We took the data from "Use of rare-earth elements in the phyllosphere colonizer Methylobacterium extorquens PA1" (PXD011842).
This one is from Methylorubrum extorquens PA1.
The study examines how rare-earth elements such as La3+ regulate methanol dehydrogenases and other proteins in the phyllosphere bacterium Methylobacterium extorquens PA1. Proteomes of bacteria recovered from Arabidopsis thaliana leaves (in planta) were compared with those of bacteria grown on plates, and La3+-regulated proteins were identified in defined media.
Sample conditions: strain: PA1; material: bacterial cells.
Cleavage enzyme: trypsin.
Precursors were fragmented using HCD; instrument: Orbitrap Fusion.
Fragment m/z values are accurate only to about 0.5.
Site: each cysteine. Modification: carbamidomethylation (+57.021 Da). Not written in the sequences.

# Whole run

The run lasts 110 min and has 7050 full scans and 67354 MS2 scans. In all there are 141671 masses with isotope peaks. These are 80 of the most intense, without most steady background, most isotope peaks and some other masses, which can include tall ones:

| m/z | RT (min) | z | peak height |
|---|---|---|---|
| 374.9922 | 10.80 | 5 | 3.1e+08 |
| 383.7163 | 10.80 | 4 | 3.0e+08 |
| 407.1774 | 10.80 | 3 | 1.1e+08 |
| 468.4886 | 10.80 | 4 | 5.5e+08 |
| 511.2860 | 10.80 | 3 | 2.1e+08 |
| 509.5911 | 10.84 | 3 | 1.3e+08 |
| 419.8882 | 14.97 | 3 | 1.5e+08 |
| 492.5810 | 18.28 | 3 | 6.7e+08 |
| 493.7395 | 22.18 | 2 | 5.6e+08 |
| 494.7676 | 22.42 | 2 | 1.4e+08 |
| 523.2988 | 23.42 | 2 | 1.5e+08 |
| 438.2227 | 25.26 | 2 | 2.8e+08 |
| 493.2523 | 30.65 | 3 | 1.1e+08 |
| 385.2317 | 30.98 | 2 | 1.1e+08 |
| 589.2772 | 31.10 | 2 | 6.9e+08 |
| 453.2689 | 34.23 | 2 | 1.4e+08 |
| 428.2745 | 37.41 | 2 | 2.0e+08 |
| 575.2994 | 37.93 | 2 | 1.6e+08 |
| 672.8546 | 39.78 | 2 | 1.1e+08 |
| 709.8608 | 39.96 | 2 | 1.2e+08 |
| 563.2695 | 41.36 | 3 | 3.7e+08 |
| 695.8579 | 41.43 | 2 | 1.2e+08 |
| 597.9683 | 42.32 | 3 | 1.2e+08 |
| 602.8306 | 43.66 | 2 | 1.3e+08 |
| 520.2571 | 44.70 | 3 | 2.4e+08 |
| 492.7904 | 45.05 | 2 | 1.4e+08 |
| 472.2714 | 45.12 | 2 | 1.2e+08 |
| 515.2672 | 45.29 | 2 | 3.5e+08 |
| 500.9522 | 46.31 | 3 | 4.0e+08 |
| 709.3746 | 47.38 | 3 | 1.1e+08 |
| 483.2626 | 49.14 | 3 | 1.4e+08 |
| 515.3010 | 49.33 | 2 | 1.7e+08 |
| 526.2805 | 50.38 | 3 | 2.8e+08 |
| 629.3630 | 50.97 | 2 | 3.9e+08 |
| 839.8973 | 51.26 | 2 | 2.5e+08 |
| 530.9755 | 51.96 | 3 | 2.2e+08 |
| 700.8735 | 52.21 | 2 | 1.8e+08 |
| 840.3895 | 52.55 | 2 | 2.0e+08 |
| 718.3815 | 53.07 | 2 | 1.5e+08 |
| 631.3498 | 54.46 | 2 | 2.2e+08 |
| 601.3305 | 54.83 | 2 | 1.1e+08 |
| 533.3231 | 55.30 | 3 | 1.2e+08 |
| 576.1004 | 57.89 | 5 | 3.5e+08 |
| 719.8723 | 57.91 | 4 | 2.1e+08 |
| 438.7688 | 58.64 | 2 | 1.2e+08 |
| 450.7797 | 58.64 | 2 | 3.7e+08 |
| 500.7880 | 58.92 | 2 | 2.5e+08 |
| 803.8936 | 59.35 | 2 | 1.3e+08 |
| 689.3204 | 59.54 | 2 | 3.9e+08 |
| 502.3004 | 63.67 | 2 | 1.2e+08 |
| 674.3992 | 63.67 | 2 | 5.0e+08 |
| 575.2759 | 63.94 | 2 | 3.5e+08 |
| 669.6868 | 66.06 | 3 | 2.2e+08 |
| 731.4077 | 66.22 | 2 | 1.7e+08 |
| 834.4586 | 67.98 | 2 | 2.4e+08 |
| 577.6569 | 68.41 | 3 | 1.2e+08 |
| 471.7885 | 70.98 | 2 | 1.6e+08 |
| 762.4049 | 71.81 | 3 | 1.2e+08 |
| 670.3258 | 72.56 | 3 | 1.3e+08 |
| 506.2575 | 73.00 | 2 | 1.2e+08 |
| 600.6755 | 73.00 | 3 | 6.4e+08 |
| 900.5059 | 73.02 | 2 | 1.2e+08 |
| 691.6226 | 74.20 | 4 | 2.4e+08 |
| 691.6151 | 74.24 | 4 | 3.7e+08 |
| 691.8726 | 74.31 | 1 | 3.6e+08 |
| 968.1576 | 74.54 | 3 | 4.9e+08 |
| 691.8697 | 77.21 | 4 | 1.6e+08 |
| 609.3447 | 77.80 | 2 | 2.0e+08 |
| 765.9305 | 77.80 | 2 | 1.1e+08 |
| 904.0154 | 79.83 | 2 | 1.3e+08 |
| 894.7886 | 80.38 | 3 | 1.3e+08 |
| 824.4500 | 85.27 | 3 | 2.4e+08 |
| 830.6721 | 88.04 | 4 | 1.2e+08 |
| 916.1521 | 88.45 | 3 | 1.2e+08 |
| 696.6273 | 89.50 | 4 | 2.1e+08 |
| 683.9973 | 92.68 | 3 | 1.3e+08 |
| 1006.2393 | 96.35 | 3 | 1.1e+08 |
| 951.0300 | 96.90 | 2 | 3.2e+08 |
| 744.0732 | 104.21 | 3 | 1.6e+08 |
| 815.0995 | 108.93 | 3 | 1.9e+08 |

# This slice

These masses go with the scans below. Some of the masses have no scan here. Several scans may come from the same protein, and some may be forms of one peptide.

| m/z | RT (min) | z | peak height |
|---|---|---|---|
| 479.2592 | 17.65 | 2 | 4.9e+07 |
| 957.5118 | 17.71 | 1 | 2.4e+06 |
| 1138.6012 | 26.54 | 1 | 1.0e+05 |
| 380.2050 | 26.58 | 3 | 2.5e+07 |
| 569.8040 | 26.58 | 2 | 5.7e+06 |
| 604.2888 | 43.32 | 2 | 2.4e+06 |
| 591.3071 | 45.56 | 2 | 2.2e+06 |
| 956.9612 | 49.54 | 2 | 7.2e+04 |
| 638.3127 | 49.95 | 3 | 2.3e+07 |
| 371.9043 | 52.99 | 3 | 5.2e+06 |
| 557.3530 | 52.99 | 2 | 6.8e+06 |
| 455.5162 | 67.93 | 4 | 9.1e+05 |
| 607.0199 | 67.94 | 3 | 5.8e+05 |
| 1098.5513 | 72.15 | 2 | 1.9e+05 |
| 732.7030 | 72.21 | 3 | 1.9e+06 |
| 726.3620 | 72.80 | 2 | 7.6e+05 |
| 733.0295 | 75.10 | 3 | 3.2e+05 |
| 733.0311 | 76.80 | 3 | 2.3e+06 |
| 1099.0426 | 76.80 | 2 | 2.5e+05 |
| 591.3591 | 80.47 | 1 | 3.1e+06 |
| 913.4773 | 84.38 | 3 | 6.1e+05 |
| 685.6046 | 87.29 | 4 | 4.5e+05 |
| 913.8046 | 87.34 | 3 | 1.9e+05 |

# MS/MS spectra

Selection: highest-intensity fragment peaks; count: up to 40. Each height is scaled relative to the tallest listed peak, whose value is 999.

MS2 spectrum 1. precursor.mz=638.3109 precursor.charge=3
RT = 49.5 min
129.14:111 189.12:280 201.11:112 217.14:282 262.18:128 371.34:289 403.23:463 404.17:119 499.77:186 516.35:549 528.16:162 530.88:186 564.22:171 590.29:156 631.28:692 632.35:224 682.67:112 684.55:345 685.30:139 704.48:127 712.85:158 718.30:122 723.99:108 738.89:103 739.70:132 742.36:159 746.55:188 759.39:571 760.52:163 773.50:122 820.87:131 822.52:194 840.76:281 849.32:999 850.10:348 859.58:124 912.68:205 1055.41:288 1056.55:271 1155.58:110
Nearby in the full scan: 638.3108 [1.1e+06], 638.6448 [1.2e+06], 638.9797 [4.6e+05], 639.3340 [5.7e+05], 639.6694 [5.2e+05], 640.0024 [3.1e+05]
Identified fragments:
403.23	y4
516.35	y5 +L
631.28	y6 +D
759.39	y7 +Q
682.67	y12^2
738.89	y13^2 +I
820.87	y14^2 +Y
849.32	y15^2 +G
217.14	b2 +SE
1055.41	b9
528.16	b9^2
742.36	y7-NH3
189.12	a2
404.17	y4 isotope
632.35	y6 isotope
760.52	y7 isotope
Putative peptide: SEGYIRDYAVQDLGNGR
Confidence in the match: almost certain
Protein: Small ribosomal subunit protein uS8 (rpsH, A0A1S1PAI5, Methylorubrum extorquens)

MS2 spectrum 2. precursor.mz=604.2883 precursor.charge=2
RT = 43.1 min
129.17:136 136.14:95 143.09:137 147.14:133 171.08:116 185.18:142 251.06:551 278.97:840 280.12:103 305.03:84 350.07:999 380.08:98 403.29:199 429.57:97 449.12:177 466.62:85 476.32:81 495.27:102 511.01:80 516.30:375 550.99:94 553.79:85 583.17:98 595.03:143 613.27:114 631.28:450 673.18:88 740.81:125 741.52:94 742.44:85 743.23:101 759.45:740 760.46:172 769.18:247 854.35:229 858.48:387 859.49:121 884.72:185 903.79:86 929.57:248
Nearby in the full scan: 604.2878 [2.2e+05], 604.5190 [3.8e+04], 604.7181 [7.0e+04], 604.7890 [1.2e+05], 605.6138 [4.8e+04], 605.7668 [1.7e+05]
Against scan 1, this peptide measures about 705.35 Da lighter. Shared peaks include that scan's y4, y5, y6 and y7. Shifted by that mass: that scan's b9 to 350.07 (b3 here).
Identified fragments:
403.29	y4
516.30	y5 +L
631.28	y6 +D
759.45	y7 +Q
858.48	y8 +V
929.57	y9 +A
278.97	b2 +DY
350.07	b3 +A
449.12	b4 +V
613.27	y6-H2O
251.06	a2
136.14	immonium Y
760.46	y7 isotope
859.49	y8 isotope
Putative peptide: DYAVQDLGNGR
Confidence in the match: almost certain
Protein: Small ribosomal subunit protein uS8 (rpsH, A0A1S1PAI5, Methylorubrum extorquens)

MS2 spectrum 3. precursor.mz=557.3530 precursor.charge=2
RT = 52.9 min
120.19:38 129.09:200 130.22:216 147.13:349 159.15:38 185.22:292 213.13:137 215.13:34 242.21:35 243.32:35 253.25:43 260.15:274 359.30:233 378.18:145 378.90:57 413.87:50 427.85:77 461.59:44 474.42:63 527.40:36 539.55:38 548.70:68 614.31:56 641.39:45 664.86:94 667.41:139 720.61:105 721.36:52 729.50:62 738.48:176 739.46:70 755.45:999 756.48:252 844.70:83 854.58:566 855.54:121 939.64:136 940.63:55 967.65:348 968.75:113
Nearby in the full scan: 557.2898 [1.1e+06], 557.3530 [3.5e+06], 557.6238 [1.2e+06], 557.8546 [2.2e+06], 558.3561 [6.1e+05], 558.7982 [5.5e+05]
Identified fragments:
147.13	y1 +K
260.15	y2 +L
359.30	y3 +V
474.42	y4 +D
844.70	y8
527.40	b5
755.45	b7 +LD
854.58	b8 +V
427.85	b8^2
967.65	b9 +L
129.09	y1-H2O
413.87	y8-H2O^2
253.25	b2-NH3
738.48	b7-NH3
939.64	a9
378.18	b7^2 or y7-H2O^2
739.46	b7-NH3 isotope
855.54	b8 isotope
968.75	b9 isotope
Putative peptide: LRASVLDVLK
Confidence in the match: almost certain
Protein: Small ribosomal subunit protein uS8 (rpsH, A0A1S1PAI5, Methylorubrum extorquens)

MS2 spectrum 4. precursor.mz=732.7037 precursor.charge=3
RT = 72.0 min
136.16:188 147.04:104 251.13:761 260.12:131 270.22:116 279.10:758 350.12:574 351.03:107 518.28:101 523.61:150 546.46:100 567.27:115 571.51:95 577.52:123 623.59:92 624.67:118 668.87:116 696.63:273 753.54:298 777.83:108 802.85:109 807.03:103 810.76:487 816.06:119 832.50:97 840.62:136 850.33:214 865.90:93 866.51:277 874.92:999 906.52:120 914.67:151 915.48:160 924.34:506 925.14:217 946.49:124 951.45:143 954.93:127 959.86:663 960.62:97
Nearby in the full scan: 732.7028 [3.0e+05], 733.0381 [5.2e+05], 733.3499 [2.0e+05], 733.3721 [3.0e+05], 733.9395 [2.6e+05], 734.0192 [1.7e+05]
Identified fragments:
147.04	y1 +K
260.12	y2 +L
906.52	y7
696.63	y12^2
810.76	y14^2 +DL
874.92	y15^2 +Q
924.34	y16^2 +V
279.10	b2 +DY
350.12	b3 +A
251.13	a2
959.86	y17^2 or b17-H2O^2
136.16	immonium Y
351.03	b3 isotope
Putative peptide: DYAVQDLGNGRTEFQIELK
Confidence in the match: almost certain
Protein: Small ribosomal subunit protein uS8 (rpsH, A0A1S1PAI5, Methylorubrum extorquens)

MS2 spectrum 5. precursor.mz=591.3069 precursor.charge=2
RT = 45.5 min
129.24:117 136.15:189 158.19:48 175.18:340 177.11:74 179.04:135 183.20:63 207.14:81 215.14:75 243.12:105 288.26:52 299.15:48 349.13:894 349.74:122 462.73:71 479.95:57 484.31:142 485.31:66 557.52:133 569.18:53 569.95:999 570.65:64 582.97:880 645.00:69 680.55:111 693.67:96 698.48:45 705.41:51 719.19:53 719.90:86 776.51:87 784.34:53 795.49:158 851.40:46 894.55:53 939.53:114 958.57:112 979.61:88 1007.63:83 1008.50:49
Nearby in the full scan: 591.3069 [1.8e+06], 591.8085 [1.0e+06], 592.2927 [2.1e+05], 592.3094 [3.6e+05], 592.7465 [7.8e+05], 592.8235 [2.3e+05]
Identified fragments:
175.18	y1 +R
288.26	y2 +I
484.31	y4 +PV
349.13	y6^2 +GR
207.14	b1 +(carb)-Y
698.48	b5
795.49	b6 +P
894.55	b7 +V
1007.63	b8 +I
158.19	y1-NH3
958.57	y8-NH3
179.04	a1
979.61	a8
680.55	y6-NH3 or b5-H2O
136.15	immonium Y
1008.50	b8 isotope
Putative peptide: (carb)-YYDGRPVIR
Confidence in the match: highly likely
Protein: Small ribosomal subunit protein uS8 (rpsH, A0A1S1PAI5, Methylorubrum extorquens)

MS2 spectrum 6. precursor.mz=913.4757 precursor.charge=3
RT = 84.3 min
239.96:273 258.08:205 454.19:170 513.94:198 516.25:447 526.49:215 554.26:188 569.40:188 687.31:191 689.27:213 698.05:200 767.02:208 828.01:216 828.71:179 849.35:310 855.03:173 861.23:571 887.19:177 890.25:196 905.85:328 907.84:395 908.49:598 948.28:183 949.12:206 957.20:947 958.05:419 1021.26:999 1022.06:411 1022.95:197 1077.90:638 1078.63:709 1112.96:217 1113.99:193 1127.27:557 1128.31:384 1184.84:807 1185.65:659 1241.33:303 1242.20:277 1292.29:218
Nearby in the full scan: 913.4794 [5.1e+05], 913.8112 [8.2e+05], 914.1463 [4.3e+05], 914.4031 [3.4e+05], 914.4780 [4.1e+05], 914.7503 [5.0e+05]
Identified fragments:
516.25	y5
849.35	y15^2
957.20	y17^2 +SE
1021.26	y18^2 +K
1077.90	y19^2 +L
1127.27	y20^2 +V
1184.84	y21^2 +D
1241.33	y22^2 +L
828.01	y22^3
861.23	y23^3 +V
258.08	b3 +ASV
905.85	b16^2
907.84	parent-H2O^3
Putative peptide: ASVLDVLKSEGYIRDYAVQDLGNGR
Confidence in the match: highly likely
Protein: Small ribosomal subunit protein uS8 (rpsH, A0A1S1PAI5, Methylorubrum extorquens)

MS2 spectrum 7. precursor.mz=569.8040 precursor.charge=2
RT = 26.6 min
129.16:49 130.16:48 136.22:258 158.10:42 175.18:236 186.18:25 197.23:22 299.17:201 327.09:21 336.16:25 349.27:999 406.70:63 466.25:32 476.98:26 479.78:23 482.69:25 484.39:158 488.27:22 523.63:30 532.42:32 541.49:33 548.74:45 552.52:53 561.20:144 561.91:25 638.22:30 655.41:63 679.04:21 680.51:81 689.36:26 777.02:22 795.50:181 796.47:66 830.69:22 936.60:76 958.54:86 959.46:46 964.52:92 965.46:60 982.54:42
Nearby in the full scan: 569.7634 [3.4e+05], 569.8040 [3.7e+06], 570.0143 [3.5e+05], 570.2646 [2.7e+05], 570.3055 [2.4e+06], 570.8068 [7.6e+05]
Compared with scan 5, this peptide measures about 43.01 Da lighter. The peaks in common include scan 5's y1, y4 and y6^2. Moved by the same mass: scan 5's b5 to 655.41, b8 to 964.52.
Identified fragments:
175.18	y1 +R
484.39	y4 +PVI
349.27	y6^2 +GR
488.27	y8^2 +YD
327.09	b2 +YY
655.41	b5 +DGR
964.52	b8 +PVI
158.10	y1-NH3
680.51	y6-NH3
795.50	y7-NH3
958.54	y8-NH3
638.22	b5-NH3
299.17	a2
936.60	a8
796.47	y7-NH3 isotope
959.46	y8-NH3 isotope
965.46	b8 isotope
Putative peptide: YYDGRPVIR
Confidence in the match: almost certain
Protein: Small ribosomal subunit protein uS8 (rpsH, A0A1S1PAI5, Methylorubrum extorquens)

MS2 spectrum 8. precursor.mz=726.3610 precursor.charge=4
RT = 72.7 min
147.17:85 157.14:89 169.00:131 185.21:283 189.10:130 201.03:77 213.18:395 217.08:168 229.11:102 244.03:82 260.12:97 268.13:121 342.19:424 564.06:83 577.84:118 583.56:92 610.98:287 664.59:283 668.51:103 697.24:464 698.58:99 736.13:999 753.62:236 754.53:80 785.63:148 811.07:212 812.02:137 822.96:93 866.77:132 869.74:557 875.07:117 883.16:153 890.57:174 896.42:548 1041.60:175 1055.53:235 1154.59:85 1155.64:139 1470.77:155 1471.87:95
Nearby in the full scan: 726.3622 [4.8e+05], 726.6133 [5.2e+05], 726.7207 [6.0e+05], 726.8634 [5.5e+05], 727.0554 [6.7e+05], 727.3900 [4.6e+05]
Relative to scan 4, this peptide measures about 706.33 Da heavier. Recurring here: that scan's y1, y2, y14^2 and y15^2.
Identified fragments:
147.17	y1 +K
260.12	y2 +L
668.51	y11^2
697.24	y12^2 +G
753.62	y13^2 +L
811.07	y14^2 +D
875.07	y15^2 +Q
1041.60	y18^2 +YAV
822.96	y21^3 +IRD
896.42	y23^3 +GY
217.08	b2 +SE
1055.53	b9
1154.59	b10 +V
189.10	a2
577.84	b10^2 or y15-H2O^3
610.98	y10^2 or y16-H2O^3
Putative peptide: SEGYIRDYAVQDLGN(deam)GRTEFQIELK
Confidence in the match: highly likely
Protein: Small ribosomal subunit protein uS8 (rpsH, A0A1S1PAI5, Methylorubrum extorquens)

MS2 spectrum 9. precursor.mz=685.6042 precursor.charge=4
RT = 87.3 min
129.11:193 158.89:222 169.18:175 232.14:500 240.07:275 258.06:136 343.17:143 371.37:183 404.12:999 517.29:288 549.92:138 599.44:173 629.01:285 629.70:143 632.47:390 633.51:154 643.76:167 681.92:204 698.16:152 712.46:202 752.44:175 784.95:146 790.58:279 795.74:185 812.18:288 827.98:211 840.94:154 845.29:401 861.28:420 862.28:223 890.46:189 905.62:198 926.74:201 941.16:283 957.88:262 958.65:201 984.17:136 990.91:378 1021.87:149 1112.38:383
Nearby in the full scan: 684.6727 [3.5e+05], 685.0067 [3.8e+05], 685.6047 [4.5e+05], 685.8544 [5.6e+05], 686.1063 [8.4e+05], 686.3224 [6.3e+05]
Against scan 6, the neutral mass is about 0.98 Da heavier. The peaks in common include scan 6's b3, b16^2 and y23^3.
Identified fragments:
232.14	y2 +GR
404.12	y4 +GN(deam)
517.29	y5 +L
957.88	y17^2
1021.87	y18^2 +K
752.44	y20^3 +VL
790.58	y21^3 +D
861.28	y23^3 +VL
890.46	y24^3 +S
158.89	b2 +AS
258.06	b3 +V
371.37	b4 +L
549.92	b15^3
905.62	b16^2 +Y
941.16	b17^2 +A
990.91	b18^2 +V
1112.38	b20^2 +QD
240.07	b3-H2O
343.17	a4
Putative peptide: ASVLDVLKSEGYIRDYAVQDLGN(deam)GR
Confidence in the match: almost certain
Protein: Small ribosomal subunit protein uS8 (rpsH, A0A1S1PAI5, Methylorubrum extorquens)

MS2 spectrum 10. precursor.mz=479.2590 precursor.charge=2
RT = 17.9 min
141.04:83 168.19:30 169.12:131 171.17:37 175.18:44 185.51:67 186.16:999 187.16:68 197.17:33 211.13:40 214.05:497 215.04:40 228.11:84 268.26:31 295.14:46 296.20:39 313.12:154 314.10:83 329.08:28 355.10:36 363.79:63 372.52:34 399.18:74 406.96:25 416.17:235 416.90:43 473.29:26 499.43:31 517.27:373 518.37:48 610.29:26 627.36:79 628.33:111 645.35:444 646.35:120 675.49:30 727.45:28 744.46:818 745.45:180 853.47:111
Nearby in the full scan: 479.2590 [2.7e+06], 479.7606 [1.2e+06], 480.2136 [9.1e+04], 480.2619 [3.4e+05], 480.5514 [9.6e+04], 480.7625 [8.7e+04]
Identified fragments:
175.18	y1 +R
416.17	y4 +PGS
517.27	y5 +T
645.35	y6 +Q
744.46	y7 +V
214.05	b2 +NV
313.12	b3 +V
399.18	y4-NH3
627.36	y6-H2O
628.33	y6-NH3
727.45	y7-NH3
197.17	b2-NH3
295.14	b3-H2O
186.16	a2
518.37	y5 isotope
646.35	y6 isotope
745.45	y7 isotope
Putative peptide: NVVQTPGSR
Confidence in the match: almost certain
Protein: Small ribosomal subunit protein uS8 (rpsH, A0A1S1PAI5, Methylorubrum extorquens)

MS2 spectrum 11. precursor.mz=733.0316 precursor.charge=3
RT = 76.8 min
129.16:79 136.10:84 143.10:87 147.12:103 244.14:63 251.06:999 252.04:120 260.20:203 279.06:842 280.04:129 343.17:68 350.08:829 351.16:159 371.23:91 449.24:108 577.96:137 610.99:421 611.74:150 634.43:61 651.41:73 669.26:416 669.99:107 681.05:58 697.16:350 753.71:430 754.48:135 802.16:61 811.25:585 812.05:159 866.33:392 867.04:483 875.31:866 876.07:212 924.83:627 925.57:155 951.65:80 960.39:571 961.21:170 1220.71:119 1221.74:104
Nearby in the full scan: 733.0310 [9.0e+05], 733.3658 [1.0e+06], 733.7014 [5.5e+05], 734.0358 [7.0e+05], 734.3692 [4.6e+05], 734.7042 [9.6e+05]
Relative to scan 4, this peptide measures about 0.98 Da heavier. The peaks in common include that scan's b2, b3, y1, y2, y14^2, y15^2 and y16^2.
Identified fragments:
147.12	y1 +K
260.20	y2 +L
1220.71	y10
610.99	y10^2
697.16	y12^2 +GN(deam)
753.71	y13^2 +L
811.25	y14^2 +D
875.31	y15^2 +Q
924.83	y16^2 +V
279.06	b2 +DY
350.08	b3 +A
449.24	b4 +V
129.16	y1-H2O
371.23	y3-H2O
802.16	y14-H2O^2
634.43	y17-H2O^3
251.06	a2
577.96	y15-H2O^3 or y15-NH3^3
960.39	y17^2 or b17-H2O^2
136.10	immonium Y
351.16	b3 isotope
1221.74	y10 isotope
Putative peptide: DYAVQDLGN(deam)GRTEFQIELK
Confidence in the match: highly likely
Protein: Small ribosomal subunit protein uS8 (rpsH, A0A1S1PAI5, Methylorubrum extorquens)

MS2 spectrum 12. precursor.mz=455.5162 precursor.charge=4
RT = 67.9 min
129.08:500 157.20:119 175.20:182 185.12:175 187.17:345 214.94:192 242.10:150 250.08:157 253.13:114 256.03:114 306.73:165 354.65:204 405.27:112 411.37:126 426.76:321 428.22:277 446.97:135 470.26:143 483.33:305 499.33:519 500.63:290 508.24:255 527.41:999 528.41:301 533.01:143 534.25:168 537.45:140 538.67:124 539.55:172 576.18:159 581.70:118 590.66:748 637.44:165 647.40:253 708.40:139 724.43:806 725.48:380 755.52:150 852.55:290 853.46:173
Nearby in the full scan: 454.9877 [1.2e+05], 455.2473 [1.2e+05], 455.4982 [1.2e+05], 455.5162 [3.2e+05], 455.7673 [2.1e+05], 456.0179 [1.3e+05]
Against scan 3, the neutral mass is about 705.34 Da heavier. Recurring here: scan 3's b5 and b7. Moved by the same mass: that scan's y1 to 852.55 (y7 here).
Identified fragments:
175.20	y1 +R
508.24	y4 +GYI
637.44	y5 +E
724.43	y6 +S
852.55	y7 +K
426.76	y7^2
483.33	y8^2 +L
533.01	y9^2 +V
590.66	y10^2 +D
214.94	b4^2
527.41	b5 +V
755.52	b7 +LD
157.20	y1-H2O
411.37	b4-NH3
539.55	b10-H2O^2
428.22	b4 or b8^2
528.41	b5 isotope
725.48	y6 isotope
Putative peptide: LRASVLDVLKSEGYIR
Confidence in the match: almost certain
Protein: Small ribosomal subunit protein uS8 (rpsH, A0A1S1PAI5, Methylorubrum extorquens)

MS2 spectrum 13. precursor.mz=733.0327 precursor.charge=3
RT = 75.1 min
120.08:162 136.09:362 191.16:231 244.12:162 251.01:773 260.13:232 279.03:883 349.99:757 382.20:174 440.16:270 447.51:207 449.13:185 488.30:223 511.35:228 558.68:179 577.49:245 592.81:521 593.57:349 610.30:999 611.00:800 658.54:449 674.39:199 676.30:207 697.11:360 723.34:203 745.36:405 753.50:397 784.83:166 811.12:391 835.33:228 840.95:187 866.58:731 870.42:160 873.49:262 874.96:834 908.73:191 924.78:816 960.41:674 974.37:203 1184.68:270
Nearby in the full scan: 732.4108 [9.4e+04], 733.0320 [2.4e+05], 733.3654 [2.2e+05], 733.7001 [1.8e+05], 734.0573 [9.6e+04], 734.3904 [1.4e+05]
Same precursor as scan 11, but 2 min earlier. Recurring here: scan 11's b4, y2, y10^2, y12^2, y13^2, y14^2, y15^2 and y16^2.
Identified fragments:
260.13	y2 +LK
611.00	y10^2
697.11	y12^2 +GN(deam)
753.50	y13^2 +L
811.12	y14^2 +D
874.96	y15^2 +Q
924.78	y16^2 +V
279.03	b2 +DY
349.99	b3 +A
449.13	b4 +V
784.83	b14^2
251.01	a2
960.41	y17^2 or b17-H2O^2
120.08	immonium F
136.09	immonium Y
Putative peptide: DYAVQDLGN(deam)GRTEFQIELK
Confidence in the match: highly likely
Protein: Small ribosomal subunit protein uS8 (rpsH, A0A1S1PAI5, Methylorubrum extorquens)

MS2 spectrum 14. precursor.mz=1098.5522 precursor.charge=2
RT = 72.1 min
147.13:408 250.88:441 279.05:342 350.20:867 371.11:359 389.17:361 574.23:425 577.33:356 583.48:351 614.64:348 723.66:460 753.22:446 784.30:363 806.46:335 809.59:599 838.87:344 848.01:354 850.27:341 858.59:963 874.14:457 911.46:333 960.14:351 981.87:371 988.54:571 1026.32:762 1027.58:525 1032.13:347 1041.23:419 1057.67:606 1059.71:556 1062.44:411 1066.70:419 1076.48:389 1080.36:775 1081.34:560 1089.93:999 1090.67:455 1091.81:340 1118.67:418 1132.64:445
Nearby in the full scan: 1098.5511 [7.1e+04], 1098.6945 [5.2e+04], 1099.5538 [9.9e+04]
Same neutral mass as scan 4, in a different charge state and at about the same time. Recurring here: scan 4's b2, b3 and y1.
Identified fragments:
147.13	y1 +K
389.17	y3 +EL
753.22	y13^2
1041.23	y18^2
279.05	b2 +DY
350.20	b3 +A
577.33	b5 +VQ
1089.93	parent-H2O^2
Putative peptide: DYAVQDLGNGRTEFQIELK
Confidence in the match: almost certain
Protein: Small ribosomal subunit protein uS8 (rpsH, A0A1S1PAI5, Methylorubrum extorquens)

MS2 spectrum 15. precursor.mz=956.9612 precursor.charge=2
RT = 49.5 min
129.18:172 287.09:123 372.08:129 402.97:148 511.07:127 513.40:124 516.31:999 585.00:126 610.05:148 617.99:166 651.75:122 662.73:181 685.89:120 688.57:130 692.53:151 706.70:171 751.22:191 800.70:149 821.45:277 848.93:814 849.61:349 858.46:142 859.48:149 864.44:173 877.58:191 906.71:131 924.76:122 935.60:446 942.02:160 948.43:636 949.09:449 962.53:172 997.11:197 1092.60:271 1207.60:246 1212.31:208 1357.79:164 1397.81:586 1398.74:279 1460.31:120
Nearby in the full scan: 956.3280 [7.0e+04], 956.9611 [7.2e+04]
Identified fragments:
516.31	y5
858.46	y8 +VQD
1092.60	y10 +YA
1207.60	y11 +D
848.93	y15^2
821.45	b7
1397.81	b12
948.43	parent-H2O^2
1398.74	b12 isotope
Putative peptide: SEGYIRDYAVQDLGNGR
Confidence in the match: highly likely
Protein: Small ribosomal subunit protein uS8 (rpsH, A0A1S1PAI5, Methylorubrum extorquens)

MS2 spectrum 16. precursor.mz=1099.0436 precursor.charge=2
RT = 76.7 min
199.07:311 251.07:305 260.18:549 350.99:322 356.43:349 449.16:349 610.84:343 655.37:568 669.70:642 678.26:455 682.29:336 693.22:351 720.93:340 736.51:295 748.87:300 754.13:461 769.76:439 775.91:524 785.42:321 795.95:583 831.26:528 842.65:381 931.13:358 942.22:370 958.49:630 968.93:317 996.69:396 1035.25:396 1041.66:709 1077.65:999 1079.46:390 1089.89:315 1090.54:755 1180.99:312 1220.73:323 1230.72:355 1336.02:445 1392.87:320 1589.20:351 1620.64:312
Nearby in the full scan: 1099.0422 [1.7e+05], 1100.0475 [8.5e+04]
Same neutral mass as scan 11, in a different charge state and at about the same time. Recurring here: that scan's b4, y2, y10 and y10^2.
Identified fragments:
260.18	y2 +LK
1220.73	y10
610.84	y10^2
1392.87	y12 +GN(deam)
1620.64	y14 +DL
1041.66	y18^2
449.16	b4
251.07	a2
1089.89	parent-H2O^2
Putative peptide: DYAVQDLGN(deam)GRTEFQIELK
Confidence in the match: about even
Protein: Small ribosomal subunit protein uS8 (rpsH, A0A1S1PAI5, Methylorubrum extorquens), if the peptide is right

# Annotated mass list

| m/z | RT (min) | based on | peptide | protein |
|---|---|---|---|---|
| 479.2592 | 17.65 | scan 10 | NVVQTPGSR | rpsH |
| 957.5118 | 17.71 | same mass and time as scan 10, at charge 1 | NVVQTPGSR | rpsH |
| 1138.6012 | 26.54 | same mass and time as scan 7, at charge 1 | YYDGRPVIR | rpsH |
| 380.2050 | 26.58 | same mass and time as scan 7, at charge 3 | YYDGRPVIR | rpsH |
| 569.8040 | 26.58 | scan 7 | YYDGRPVIR | rpsH |
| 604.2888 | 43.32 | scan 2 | DYAVQDLGNGR | rpsH |
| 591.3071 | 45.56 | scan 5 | (carb)-YYDGRPVIR | rpsH |
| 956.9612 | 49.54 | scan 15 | SEGYIRDYAVQDLGNGR | rpsH |
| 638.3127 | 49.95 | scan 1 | SEGYIRDYAVQDLGNGR | rpsH |
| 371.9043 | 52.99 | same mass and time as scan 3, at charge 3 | LRASVLDVLK | rpsH |
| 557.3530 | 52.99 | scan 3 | LRASVLDVLK | rpsH |
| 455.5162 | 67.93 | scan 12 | LRASVLDVLKSEGYIR | rpsH |
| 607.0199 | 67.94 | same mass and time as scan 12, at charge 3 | LRASVLDVLKSEGYIR | rpsH |
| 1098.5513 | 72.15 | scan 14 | DYAVQDLGNGRTEFQIELK | rpsH |
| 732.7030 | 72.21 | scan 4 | DYAVQDLGNGRTEFQIELK | rpsH |
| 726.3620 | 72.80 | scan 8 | SEGYIRDYAVQDLGN(deam)GRTEFQIELK | rpsH |
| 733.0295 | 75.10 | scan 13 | DYAVQDLGN(deam)GRTEFQIELK | rpsH |
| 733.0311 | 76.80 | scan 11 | DYAVQDLGN(deam)GRTEFQIELK | rpsH |
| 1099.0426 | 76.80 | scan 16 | DYAVQDLGN(deam)GRTEFQIELK (uncertain) | rpsH, if the peptide is right |
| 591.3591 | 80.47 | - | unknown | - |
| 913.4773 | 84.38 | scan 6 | ASVLDVLKSEGYIRDYAVQDLGNGR | rpsH |
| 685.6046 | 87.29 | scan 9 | ASVLDVLKSEGYIRDYAVQDLGN(deam)GR | rpsH |
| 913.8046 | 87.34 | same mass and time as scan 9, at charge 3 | ASVLDVLKSEGYIRDYAVQDLGN(deam)GR | rpsH |

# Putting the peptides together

- Scans 1, 2, 3, 4, 5, 6, 7, 8, 9, 10, 11, 12, 13, 14 and 15: 9 peptides of Small ribosomal subunit protein uS8 (rpsH, A0A1S1PAI5, Methylorubrum extorquens). These scans cover residues 22-74 of its 131 residues. Scan 16 may belong here too.